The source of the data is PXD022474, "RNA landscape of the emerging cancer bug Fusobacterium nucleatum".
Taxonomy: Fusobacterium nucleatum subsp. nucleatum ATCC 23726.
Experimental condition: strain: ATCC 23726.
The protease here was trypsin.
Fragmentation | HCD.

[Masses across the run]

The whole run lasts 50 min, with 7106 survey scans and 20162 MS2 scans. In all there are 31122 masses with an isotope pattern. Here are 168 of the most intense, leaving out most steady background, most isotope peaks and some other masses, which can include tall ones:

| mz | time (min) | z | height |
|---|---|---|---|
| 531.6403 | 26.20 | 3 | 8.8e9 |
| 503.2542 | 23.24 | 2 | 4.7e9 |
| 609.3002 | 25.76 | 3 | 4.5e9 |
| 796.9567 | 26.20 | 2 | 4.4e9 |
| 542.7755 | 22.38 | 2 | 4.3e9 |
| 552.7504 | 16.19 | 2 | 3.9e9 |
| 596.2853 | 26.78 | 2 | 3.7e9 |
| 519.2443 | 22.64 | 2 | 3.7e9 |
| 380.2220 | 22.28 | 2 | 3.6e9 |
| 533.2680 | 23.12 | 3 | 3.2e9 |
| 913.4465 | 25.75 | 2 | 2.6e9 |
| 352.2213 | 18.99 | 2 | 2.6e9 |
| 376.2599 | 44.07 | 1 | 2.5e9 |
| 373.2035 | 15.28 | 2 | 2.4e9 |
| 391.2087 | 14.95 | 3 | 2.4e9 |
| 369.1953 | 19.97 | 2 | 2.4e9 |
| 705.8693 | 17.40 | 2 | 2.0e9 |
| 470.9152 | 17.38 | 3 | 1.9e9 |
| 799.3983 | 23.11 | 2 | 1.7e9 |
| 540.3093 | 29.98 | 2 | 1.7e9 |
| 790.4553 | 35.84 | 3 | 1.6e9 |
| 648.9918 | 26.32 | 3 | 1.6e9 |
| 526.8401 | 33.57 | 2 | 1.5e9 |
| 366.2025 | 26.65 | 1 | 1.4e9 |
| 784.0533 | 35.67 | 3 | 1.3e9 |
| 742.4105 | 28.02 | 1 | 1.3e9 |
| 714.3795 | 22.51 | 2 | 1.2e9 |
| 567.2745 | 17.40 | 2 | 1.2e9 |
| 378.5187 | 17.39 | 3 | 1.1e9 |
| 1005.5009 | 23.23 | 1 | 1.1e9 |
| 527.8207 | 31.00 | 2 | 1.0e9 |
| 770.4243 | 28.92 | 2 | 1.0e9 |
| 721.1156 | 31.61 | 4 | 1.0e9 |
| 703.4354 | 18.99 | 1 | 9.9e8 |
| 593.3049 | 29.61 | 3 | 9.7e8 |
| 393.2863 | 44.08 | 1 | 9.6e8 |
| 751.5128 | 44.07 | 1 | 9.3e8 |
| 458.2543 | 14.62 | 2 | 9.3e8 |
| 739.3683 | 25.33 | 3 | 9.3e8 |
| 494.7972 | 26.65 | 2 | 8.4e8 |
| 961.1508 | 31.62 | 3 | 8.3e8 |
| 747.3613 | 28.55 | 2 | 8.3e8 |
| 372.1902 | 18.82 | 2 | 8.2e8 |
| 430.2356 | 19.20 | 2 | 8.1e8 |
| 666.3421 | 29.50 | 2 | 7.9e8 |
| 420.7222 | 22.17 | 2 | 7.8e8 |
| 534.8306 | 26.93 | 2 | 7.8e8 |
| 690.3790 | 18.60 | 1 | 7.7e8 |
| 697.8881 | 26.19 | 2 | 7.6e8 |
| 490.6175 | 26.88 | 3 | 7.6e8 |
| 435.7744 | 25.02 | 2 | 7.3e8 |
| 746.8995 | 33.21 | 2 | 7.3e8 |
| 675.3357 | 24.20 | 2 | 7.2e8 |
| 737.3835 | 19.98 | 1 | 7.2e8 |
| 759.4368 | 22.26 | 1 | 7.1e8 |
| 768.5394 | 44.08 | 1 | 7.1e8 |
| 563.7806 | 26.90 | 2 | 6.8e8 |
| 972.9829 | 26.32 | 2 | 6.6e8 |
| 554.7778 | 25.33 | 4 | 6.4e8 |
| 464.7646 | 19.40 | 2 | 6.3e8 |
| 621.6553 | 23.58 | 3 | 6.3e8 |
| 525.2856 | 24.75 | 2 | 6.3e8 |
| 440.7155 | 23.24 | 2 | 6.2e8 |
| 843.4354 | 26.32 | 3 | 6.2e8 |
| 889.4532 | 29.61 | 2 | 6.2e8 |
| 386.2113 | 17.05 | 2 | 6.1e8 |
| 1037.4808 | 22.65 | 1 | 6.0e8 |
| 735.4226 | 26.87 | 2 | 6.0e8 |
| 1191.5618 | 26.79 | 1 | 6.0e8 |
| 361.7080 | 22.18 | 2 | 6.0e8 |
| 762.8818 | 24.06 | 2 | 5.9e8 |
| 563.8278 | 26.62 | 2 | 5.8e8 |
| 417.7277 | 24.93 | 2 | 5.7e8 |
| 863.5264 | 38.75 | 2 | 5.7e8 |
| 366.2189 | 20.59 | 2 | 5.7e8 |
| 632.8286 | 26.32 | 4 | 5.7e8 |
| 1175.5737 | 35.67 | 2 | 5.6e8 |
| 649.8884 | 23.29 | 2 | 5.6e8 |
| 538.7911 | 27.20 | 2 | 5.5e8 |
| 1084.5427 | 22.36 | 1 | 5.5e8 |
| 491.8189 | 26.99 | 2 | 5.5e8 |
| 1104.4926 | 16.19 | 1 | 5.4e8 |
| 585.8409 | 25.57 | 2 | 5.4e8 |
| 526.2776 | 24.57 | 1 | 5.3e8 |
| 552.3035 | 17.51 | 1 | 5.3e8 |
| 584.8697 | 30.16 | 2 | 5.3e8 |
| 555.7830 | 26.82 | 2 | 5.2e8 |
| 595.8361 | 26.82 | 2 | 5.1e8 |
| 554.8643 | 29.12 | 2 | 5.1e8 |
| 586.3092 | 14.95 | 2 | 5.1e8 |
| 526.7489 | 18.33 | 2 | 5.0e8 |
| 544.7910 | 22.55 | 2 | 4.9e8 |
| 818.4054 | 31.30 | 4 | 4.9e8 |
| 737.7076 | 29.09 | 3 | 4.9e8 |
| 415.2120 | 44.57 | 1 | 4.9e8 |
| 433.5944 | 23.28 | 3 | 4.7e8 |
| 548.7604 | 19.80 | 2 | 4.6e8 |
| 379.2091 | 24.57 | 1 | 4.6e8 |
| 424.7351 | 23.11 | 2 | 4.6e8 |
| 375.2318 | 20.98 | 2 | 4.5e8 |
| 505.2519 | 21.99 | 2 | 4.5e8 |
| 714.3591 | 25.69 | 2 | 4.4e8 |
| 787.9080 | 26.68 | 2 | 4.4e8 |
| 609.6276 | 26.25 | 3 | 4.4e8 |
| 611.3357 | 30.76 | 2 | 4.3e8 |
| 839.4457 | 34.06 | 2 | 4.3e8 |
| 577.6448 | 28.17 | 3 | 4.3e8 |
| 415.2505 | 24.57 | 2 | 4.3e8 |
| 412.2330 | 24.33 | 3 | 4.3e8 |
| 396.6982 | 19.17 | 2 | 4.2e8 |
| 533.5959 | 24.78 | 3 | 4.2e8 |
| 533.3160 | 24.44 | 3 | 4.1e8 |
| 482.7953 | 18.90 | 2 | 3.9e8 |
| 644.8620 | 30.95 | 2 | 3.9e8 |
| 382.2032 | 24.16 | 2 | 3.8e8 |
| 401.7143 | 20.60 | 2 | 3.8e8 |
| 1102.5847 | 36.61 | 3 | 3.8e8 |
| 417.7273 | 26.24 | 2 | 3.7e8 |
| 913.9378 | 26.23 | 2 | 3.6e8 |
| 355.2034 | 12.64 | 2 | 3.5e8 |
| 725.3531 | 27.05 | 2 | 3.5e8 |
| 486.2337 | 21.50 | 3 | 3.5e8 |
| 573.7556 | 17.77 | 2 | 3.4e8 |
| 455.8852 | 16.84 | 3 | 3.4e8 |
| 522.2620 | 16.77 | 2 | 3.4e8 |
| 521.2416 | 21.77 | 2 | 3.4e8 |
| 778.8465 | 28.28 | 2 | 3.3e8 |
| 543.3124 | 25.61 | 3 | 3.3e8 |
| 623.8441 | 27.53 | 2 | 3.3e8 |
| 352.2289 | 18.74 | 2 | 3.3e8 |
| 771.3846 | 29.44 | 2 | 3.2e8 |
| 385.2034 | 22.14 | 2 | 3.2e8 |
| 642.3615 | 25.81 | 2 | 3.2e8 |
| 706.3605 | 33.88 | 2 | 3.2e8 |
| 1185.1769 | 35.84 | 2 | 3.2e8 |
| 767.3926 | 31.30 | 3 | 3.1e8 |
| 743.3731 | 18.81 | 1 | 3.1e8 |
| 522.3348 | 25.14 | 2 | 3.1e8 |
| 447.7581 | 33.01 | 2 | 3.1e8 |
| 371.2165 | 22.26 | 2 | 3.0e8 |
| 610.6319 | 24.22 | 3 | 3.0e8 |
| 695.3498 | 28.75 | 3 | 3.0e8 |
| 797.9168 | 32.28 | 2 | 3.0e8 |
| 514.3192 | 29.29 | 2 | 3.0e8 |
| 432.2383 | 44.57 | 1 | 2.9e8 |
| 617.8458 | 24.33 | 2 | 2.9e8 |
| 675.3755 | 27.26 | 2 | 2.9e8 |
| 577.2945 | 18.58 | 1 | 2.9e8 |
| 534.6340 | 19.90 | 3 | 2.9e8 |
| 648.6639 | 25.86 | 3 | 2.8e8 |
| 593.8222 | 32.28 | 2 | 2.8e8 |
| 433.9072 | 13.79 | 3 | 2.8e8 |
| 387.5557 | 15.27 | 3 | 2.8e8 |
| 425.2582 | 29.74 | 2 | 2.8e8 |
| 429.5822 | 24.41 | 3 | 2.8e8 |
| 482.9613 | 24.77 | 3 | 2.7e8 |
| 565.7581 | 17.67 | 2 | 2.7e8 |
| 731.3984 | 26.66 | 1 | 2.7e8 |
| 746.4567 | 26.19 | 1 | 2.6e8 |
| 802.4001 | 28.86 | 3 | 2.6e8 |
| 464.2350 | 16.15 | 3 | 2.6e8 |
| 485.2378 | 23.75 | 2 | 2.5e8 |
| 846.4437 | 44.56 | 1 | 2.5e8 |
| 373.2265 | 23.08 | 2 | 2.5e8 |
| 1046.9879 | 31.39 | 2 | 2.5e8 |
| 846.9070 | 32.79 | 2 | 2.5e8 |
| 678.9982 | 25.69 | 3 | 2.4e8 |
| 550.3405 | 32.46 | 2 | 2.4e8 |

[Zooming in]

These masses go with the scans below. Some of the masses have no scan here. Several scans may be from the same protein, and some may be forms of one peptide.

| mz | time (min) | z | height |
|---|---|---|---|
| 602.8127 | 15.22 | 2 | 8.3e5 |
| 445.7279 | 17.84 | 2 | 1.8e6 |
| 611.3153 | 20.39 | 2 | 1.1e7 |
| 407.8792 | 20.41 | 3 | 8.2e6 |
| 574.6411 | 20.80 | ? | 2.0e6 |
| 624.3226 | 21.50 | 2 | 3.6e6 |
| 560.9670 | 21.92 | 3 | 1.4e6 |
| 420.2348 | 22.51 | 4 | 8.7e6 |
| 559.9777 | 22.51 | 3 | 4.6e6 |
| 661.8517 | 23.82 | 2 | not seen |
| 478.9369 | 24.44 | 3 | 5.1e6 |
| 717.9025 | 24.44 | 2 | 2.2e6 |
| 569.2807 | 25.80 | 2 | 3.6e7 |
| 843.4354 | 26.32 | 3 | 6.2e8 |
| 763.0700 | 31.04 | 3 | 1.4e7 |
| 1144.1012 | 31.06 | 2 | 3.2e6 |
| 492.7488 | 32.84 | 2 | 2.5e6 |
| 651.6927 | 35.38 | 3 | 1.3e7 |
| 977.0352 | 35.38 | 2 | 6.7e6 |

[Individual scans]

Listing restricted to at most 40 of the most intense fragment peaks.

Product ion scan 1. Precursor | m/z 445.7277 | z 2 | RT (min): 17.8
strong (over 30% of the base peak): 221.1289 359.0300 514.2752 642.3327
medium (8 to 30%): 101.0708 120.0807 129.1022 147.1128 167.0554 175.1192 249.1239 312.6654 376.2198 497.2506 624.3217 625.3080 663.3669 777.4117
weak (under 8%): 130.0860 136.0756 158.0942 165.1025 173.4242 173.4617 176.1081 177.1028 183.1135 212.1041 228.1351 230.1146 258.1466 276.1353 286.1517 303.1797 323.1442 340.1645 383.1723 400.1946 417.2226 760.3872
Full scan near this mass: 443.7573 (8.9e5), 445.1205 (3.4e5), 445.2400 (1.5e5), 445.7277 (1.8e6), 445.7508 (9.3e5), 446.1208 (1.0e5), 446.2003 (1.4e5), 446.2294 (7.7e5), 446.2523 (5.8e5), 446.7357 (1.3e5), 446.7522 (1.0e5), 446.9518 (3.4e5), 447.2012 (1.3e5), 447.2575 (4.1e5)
Interpretation: TFQPNQR
Confidence: high
Other possibilities: none
What each peak is:
imm(Q)	101.0708
imm(F)	120.0807
y1-NH3	158.0942
y1	175.1192
internal PN	212.1041
a2	221.1289
b2	249.1239
internal FQ	276.1353
y2-NH3	286.1517
y2	303.1797
internal QPN	340.1645
y3-NH3	400.1946
y3	417.2226
y4-NH3	497.2506
y4	514.2752
y5-NH3	625.3080
y5	642.3327

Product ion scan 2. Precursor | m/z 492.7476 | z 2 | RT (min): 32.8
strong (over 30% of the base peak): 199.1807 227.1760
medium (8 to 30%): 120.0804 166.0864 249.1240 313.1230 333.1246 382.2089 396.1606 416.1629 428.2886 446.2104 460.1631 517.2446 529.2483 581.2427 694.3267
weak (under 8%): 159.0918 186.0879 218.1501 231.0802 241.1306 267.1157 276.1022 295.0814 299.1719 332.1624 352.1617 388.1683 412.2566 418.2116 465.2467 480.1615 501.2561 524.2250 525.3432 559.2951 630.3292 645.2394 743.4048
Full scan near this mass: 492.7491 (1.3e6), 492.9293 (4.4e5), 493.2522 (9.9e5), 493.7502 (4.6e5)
Interpretation: none found

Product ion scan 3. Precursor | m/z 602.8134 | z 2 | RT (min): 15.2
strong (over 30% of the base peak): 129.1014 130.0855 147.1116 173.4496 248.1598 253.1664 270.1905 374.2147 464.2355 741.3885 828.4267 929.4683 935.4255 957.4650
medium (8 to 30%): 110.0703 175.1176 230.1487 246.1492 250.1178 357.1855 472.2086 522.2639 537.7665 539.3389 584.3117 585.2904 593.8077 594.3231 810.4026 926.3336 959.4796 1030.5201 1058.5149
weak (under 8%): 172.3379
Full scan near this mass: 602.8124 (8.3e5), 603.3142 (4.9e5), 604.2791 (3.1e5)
Interpretation: LRPTASDSETK
Confidence: high
Other possibilities: none
What each peak is:
y1-H2O	129.1014
y1-NH3	130.0855
y1	147.1116
y2-H2O	230.1487
y2	248.1598
b2-NH3	253.1664
b2	270.1905
y4	464.2355
y10-NH3^2	537.7665
b5	539.3389
p-H2O^2	593.8077
b7	741.3885
b8-H2O	810.4026
b8	828.4267
a9	929.4683
y9	935.4255
b9	957.4650
a10	1030.5201
b10	1058.5149

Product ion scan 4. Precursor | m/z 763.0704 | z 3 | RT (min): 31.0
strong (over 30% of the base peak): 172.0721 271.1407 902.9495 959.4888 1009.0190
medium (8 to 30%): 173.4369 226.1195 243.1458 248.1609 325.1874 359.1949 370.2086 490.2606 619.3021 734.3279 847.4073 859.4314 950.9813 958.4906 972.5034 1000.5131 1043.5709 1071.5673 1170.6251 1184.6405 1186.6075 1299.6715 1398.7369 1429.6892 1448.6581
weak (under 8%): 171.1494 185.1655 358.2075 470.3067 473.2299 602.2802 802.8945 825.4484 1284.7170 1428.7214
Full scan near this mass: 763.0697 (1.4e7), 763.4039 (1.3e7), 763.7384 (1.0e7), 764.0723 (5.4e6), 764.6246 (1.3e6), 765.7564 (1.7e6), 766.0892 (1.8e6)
Interpretation: GNVVISIRPEEFVIDENQTK
Confidence: high
Other possibilities: none
What each peak is:
b2	172.0721
a3	243.1458
y2	248.1609
b3	271.1407
y3-H2O	358.2075
y3-NH3	359.1949
b4	370.2086
internal ISIR	470.3067
y4-NH3	473.2299
y4	490.2606
y5-NH3	602.2802
y5	619.3021
y6	734.3279
y13^2	802.8945
y7	847.4073
y14^2	859.4314
y15^2	902.9495
y16-NH3^2	950.9813
y16^2	959.4888
y17-NH3^2	1000.5131
y17^2	1009.0190

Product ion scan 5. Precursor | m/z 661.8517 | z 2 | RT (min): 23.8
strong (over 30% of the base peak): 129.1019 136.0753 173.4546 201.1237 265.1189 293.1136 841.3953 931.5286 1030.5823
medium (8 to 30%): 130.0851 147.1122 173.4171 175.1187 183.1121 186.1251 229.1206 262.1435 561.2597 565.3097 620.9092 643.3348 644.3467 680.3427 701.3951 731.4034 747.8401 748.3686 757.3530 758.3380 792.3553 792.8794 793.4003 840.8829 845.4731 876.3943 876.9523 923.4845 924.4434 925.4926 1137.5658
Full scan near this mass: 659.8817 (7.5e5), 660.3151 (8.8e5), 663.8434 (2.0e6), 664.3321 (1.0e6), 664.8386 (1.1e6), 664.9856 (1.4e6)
Interpretation: YEVSLNNIKDK
Confidence: high
Other possibilities: none
What each peak is:
y1-H2O	129.1019
y1-NH3	130.0851
imm(Y)	136.0753
y1	147.1122
y2	262.1435
a2	265.1189
b2	293.1136
y6	731.4034
y8	931.5286
y9	1030.5823

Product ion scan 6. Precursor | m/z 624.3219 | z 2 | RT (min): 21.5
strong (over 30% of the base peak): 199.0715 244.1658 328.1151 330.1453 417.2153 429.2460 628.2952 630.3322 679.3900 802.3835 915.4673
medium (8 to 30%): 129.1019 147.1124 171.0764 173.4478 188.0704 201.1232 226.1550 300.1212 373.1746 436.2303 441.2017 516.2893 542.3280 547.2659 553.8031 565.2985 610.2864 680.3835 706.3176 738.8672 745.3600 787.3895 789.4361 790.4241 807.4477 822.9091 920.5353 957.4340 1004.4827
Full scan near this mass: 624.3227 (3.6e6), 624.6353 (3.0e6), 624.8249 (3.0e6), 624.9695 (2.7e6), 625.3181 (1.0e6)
Interpretation: (+26.02)-DGEIQHLGQPK
Confidence: fairly high
Other possibilities: none
What each peak is:
y1-H2O	129.1019
y1	147.1124
a2	171.0764
b2	199.0715
y2-H2O	226.1550
y2	244.1658
a3	300.1212
b3	328.1151
y4	429.2460
internal QHLG	436.2303
b4	441.2017
y9-H2O^2	516.2893
y5	542.3280
y10^2	553.8031
y6	679.3900
b6	706.3176
y7-NH3	790.4241
y7	807.4477
y8	920.5353
b9	1004.4827

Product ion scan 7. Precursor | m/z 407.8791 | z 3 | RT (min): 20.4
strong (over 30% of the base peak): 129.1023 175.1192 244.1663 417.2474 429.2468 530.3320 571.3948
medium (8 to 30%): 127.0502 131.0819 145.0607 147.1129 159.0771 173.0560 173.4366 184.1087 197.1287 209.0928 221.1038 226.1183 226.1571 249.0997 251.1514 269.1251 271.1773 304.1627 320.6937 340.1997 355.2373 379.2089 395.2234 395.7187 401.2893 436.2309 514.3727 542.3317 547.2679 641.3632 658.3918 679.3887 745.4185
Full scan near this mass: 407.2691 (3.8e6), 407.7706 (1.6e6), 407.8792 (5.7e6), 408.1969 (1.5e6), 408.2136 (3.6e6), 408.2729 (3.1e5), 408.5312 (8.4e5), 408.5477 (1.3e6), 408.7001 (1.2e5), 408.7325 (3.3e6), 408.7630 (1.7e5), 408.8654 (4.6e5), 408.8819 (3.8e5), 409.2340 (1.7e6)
Compared with scan 6, the neutral mass is about 26.01 Da lighter. Shared peaks include scan 6's y1, y2, y4, y5 and y6. Moved by the same mass: scan 6's b2 to 173.0560.
Interpretation: DGEIQHLGQPK
Confidence: high
Other possibilities: none
What each peak is:
y1-H2O	129.1023
a2	145.0607
y1	147.1129
b2	173.0560
y2-H2O	226.1571
y2	244.1663
y6^2	340.1997
internal IQH	379.2089
y7-NH3^2	395.7187
y4	429.2468
internal QHLG	436.2309
y5	542.3317
y6	679.3887

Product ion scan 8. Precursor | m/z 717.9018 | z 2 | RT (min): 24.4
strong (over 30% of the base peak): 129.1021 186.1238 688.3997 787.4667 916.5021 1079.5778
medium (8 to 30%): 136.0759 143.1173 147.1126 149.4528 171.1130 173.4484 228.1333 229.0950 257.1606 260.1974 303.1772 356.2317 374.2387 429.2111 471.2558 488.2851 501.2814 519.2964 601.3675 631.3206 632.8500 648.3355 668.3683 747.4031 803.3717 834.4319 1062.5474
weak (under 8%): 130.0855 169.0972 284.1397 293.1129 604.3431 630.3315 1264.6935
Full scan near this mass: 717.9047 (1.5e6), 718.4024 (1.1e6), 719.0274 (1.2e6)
Interpretation: VAGKYEVSLNNIK
Confidence: high
Other possibilities: none
What each peak is:
y1-H2O	129.1021
y1-NH3	130.0855
imm(Y)	136.0759
a2	143.1173
y1	147.1126
b2	171.1130
internal GK	186.1238
b3	228.1333
internal NN	229.0950
internal AGK	257.1606
y2	260.1974
internal YE	293.1129
b4	356.2317
y3	374.2387
internal SLNN	429.2111
y4-NH3	471.2558
y4	488.2851
b5-H2O	501.2814
b5	519.2964
y5	601.3675
y10^2	604.3431
b6-H2O	630.3315
y11^2	632.8500
b6	648.3355
y12^2	668.3683
y6	688.3997
b7	747.4031
y7	787.4667
b8	834.4319
y8	916.5021
y9-NH3	1062.5474
y9	1079.5778
y11	1264.6935

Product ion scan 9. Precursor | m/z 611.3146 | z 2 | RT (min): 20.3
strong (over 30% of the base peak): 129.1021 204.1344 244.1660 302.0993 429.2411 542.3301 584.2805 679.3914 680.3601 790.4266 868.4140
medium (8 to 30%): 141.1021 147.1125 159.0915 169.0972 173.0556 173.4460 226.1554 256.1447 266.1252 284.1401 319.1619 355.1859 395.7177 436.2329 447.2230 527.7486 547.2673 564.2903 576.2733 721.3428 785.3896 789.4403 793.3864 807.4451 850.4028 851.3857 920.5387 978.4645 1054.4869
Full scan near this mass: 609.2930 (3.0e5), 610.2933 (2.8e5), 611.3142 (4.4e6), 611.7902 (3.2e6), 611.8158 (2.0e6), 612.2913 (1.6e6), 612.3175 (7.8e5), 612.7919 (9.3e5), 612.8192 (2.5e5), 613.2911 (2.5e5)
Same neutral mass as scan 7, in a different charge state and at about the same time. Recurring here: that scan's b2, y1, y2, y4, y5 and y6.
Interpretation: DGEIQHLGQPK
Confidence: high
Other possibilities: none
What each peak is:
y1-H2O	129.1021
y1	147.1125
b2	173.0556
y2-H2O	226.1554
y2	244.1660
internal QH	266.1252
b3	302.0993
y7-NH3^2	395.7177
y4	429.2411
internal QHLG	436.2329
y5	542.3301
y6	679.3914
y7-NH3	790.4266
b7	793.3864
y7	807.4451
b8	850.4028
y8	920.5387
b9	978.4645

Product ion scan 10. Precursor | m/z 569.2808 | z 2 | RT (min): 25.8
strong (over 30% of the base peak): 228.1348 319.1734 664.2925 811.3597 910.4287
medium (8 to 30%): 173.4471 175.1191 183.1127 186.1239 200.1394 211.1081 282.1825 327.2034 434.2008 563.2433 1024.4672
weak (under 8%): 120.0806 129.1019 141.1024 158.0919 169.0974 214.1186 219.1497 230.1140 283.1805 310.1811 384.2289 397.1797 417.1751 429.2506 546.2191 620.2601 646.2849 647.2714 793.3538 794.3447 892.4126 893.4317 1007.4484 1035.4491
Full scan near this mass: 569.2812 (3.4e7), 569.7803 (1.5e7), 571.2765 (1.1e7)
Interpretation: INVFTEDGSR
Confidence: high
Other possibilities: none
What each peak is:
imm(F)	120.0806
y1-NH3	158.0919
y1	175.1191
internal NV-CO	186.1239
a2	200.1394
b2-NH3	211.1081
internal NV	214.1186
b2	228.1348
y3	319.1734
b3	327.2034
y7-H2O^2	397.1797
y4-NH3	417.1751
y4	434.2008
y5-NH3	546.2191
y5	563.2433
y6-H2O	646.2849
y6	664.2925
y7-H2O	793.3538
y7	811.3597
y8-H2O	892.4126
y8	910.4287
y9-NH3	1007.4484
y9	1024.4672

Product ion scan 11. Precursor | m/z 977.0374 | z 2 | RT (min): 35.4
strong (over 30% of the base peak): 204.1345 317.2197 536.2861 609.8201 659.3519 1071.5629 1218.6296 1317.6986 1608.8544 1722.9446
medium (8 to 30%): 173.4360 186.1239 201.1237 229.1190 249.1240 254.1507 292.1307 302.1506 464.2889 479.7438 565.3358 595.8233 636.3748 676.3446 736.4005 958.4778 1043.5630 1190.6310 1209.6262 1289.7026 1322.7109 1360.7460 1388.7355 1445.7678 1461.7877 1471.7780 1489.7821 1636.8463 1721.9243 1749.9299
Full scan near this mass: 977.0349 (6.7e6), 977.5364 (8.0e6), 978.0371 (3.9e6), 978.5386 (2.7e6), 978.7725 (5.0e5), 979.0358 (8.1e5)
Interpretation: DIYQRPANLFVATFIGK
Confidence: high
Other possibilities: none
What each peak is:
y2-H2O	186.1239
a2	201.1237
y2	204.1345
b2	229.1190
internal TF	249.1240
internal YQ	292.1307
y3	317.2197
y4	464.2889
b8^2	479.7438
b9^2	536.2861
y5	565.3358
b10^2	609.8201
y6	636.3748
b11^2	659.3519
b5	676.3446
b8	958.4778
a9	1043.5630
b9	1071.5629
a10	1190.6310
b10	1218.6296
a11	1289.7026
b11	1317.6986
a12	1360.7460
b12	1388.7355
a13	1461.7877
b13-H2O	1471.7780
b13	1489.7821
a14	1608.8544
b14	1636.8463
b15	1749.9299

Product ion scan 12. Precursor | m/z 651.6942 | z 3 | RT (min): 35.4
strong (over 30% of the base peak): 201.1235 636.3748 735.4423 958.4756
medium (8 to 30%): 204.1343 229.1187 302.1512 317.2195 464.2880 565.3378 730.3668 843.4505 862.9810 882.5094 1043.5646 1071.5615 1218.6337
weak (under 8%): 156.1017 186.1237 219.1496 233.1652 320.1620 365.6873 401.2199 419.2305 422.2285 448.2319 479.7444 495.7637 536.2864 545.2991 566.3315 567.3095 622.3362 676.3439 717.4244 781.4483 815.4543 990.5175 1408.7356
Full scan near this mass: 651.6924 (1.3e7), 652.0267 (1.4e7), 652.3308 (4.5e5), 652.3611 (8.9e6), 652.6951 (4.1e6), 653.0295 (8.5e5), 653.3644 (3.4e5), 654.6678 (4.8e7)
Same neutral mass as scan 11, in a different charge state and at about the same time. Recurring here: scan 11's b9, b9^2, b10, y2, y3, y4, y5 and y6.
Interpretation: DIYQRPANLFVATFIGK
Confidence: high
Other possibilities: none
What each peak is:
y2-H2O	186.1237
a2	201.1235
y2	204.1343
b2	229.1187
internal ATF-H2O	302.1512
y3	317.2195
internal ATF	320.1620
internal FVAT	419.2305
internal YQR	448.2319
y4	464.2880
b8^2	479.7444
b9^2	536.2864
y5	565.3378
y6	636.3748
b5	676.3439
y13^2	717.4244
y7	735.4423
y14^2	781.4483
y15^2	862.9810
y8	882.5094
b8	958.4756
a9	1043.5646
b9	1071.5615
b10	1218.6337

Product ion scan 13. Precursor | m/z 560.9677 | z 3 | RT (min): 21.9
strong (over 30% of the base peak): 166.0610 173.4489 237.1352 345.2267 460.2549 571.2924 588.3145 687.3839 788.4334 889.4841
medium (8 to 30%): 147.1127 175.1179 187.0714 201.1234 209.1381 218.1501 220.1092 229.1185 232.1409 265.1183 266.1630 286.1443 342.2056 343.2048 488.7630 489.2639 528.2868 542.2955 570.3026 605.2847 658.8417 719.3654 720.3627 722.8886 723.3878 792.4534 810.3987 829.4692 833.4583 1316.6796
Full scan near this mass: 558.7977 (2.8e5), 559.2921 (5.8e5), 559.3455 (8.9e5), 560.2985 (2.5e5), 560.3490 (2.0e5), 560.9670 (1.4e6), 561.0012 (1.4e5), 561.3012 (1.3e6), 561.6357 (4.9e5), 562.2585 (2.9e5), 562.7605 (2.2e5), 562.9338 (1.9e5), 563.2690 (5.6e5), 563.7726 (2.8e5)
Interpretation: VHKPGLC(+57.02)TTVQDIGR
Confidence: high
Other possibilities: none
What each peak is:
y1	175.1179
internal TV	201.1234
a2	209.1381
internal DI	229.1185
y2	232.1409
b2	237.1352
internal HK	266.1630
y5-NH3^2	286.1443
y3	345.2267
y4	460.2549
b9-H2O^2	488.7630
y5-H2O	570.3026
y5-NH3	571.2924
y5	588.3145
y12^2	658.8417
y6	687.3839
y13^2	722.8886
y13^2 13C	723.3878
y7	788.4334
y8	889.4841
y12	1316.6796

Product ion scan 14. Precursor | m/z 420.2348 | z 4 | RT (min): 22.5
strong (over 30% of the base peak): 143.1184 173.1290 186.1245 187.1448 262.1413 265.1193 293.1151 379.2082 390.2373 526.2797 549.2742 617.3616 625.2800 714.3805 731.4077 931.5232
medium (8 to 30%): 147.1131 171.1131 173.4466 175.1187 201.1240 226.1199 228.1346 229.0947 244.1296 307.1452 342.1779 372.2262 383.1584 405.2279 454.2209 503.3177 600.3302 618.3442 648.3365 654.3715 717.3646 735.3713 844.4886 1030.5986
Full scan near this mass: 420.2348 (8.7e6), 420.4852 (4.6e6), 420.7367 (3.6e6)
Compared with scan 8, the neutral mass is about 243.12 Da heavier. Recurring here: scan 8's b2, b3, b6 and y1. Moved by the same mass: scan 8's y2 to 503.3177 (y4 here), y3 to 617.3616 (y5 here), y4 to 731.4077 (y6 here), y5 to 844.4886 (y7 here), y6 to 931.5232 (y8 here).
Interpretation: VAGKYEVSLNNIKDK
Confidence: high
Other possibilities: none
What each peak is:
a2	143.1184
y1	147.1131
b2	171.1131
internal SL-CO	173.1290
internal GK	186.1245
internal SL	201.1240
b3	228.1346
internal NN	229.0947
y2-H2O	244.1296
y2	262.1413
internal YE-CO	265.1193
internal YE	293.1151
internal LNN	342.1779
y3-H2O	372.2262
y3	390.2373
y4	503.3177
y5-NH3	600.3302
y5	617.3616
b6	648.3365
y6-NH3	714.3805
y6	731.4077
y7	844.4886
y8	931.5232
y9	1030.5986

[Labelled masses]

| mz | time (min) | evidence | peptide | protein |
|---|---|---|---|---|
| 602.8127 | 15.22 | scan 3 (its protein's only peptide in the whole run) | LRPTASDSETK | Uncharacterized protein (D5RDD7) (rests on one peptide) |
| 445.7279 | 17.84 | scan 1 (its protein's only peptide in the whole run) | TFQPNQR | rpmH (rests on one peptide) |
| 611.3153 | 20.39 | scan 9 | DGEIQHLGQPK | fbpC |
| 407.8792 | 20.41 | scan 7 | DGEIQHLGQPK | fbpC |
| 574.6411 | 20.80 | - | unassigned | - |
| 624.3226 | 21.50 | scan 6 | (+26.02)-DGEIQHLGQPK | fbpC |
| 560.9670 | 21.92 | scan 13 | VHKPGLC(+57.02)TTVQDIGR | Biotin-dependent carboxylase domain protein (D5RD98) |
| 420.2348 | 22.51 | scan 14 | VAGKYEVSLNNIKDK | fbpC |
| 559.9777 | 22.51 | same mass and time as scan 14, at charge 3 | VAGKYEVSLNNIKDK | fbpC |
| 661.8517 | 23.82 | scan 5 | YEVSLNNIKDK | fbpC |
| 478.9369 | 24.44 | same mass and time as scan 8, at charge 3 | VAGKYEVSLNNIK | fbpC |
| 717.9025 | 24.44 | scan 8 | VAGKYEVSLNNIK | fbpC |
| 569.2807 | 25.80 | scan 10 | INVFTEDGSR | fbpC |
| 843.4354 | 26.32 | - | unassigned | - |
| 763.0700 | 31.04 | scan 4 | GNVVISIRPEEFVIDENQTK | fbpC |
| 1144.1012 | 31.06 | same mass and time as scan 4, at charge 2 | GNVVISIRPEEFVIDENQTK | fbpC |
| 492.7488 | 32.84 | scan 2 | unassigned | - |
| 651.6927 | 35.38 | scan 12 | DIYQRPANLFVATFIGK | fbpC |
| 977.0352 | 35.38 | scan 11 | DIYQRPANLFVATFIGK | fbpC |

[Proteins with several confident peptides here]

- Scans 4, 5, 6, 7, 8, 9, 10, 11, 12 and 14: 7 peptides of Fe(3+) ions import ATP-binding protein FbpC (fbpC, Q8RGC8). These scans cover residues 210-237, 252-266, 270-289 and 345-354 of its 371 residues.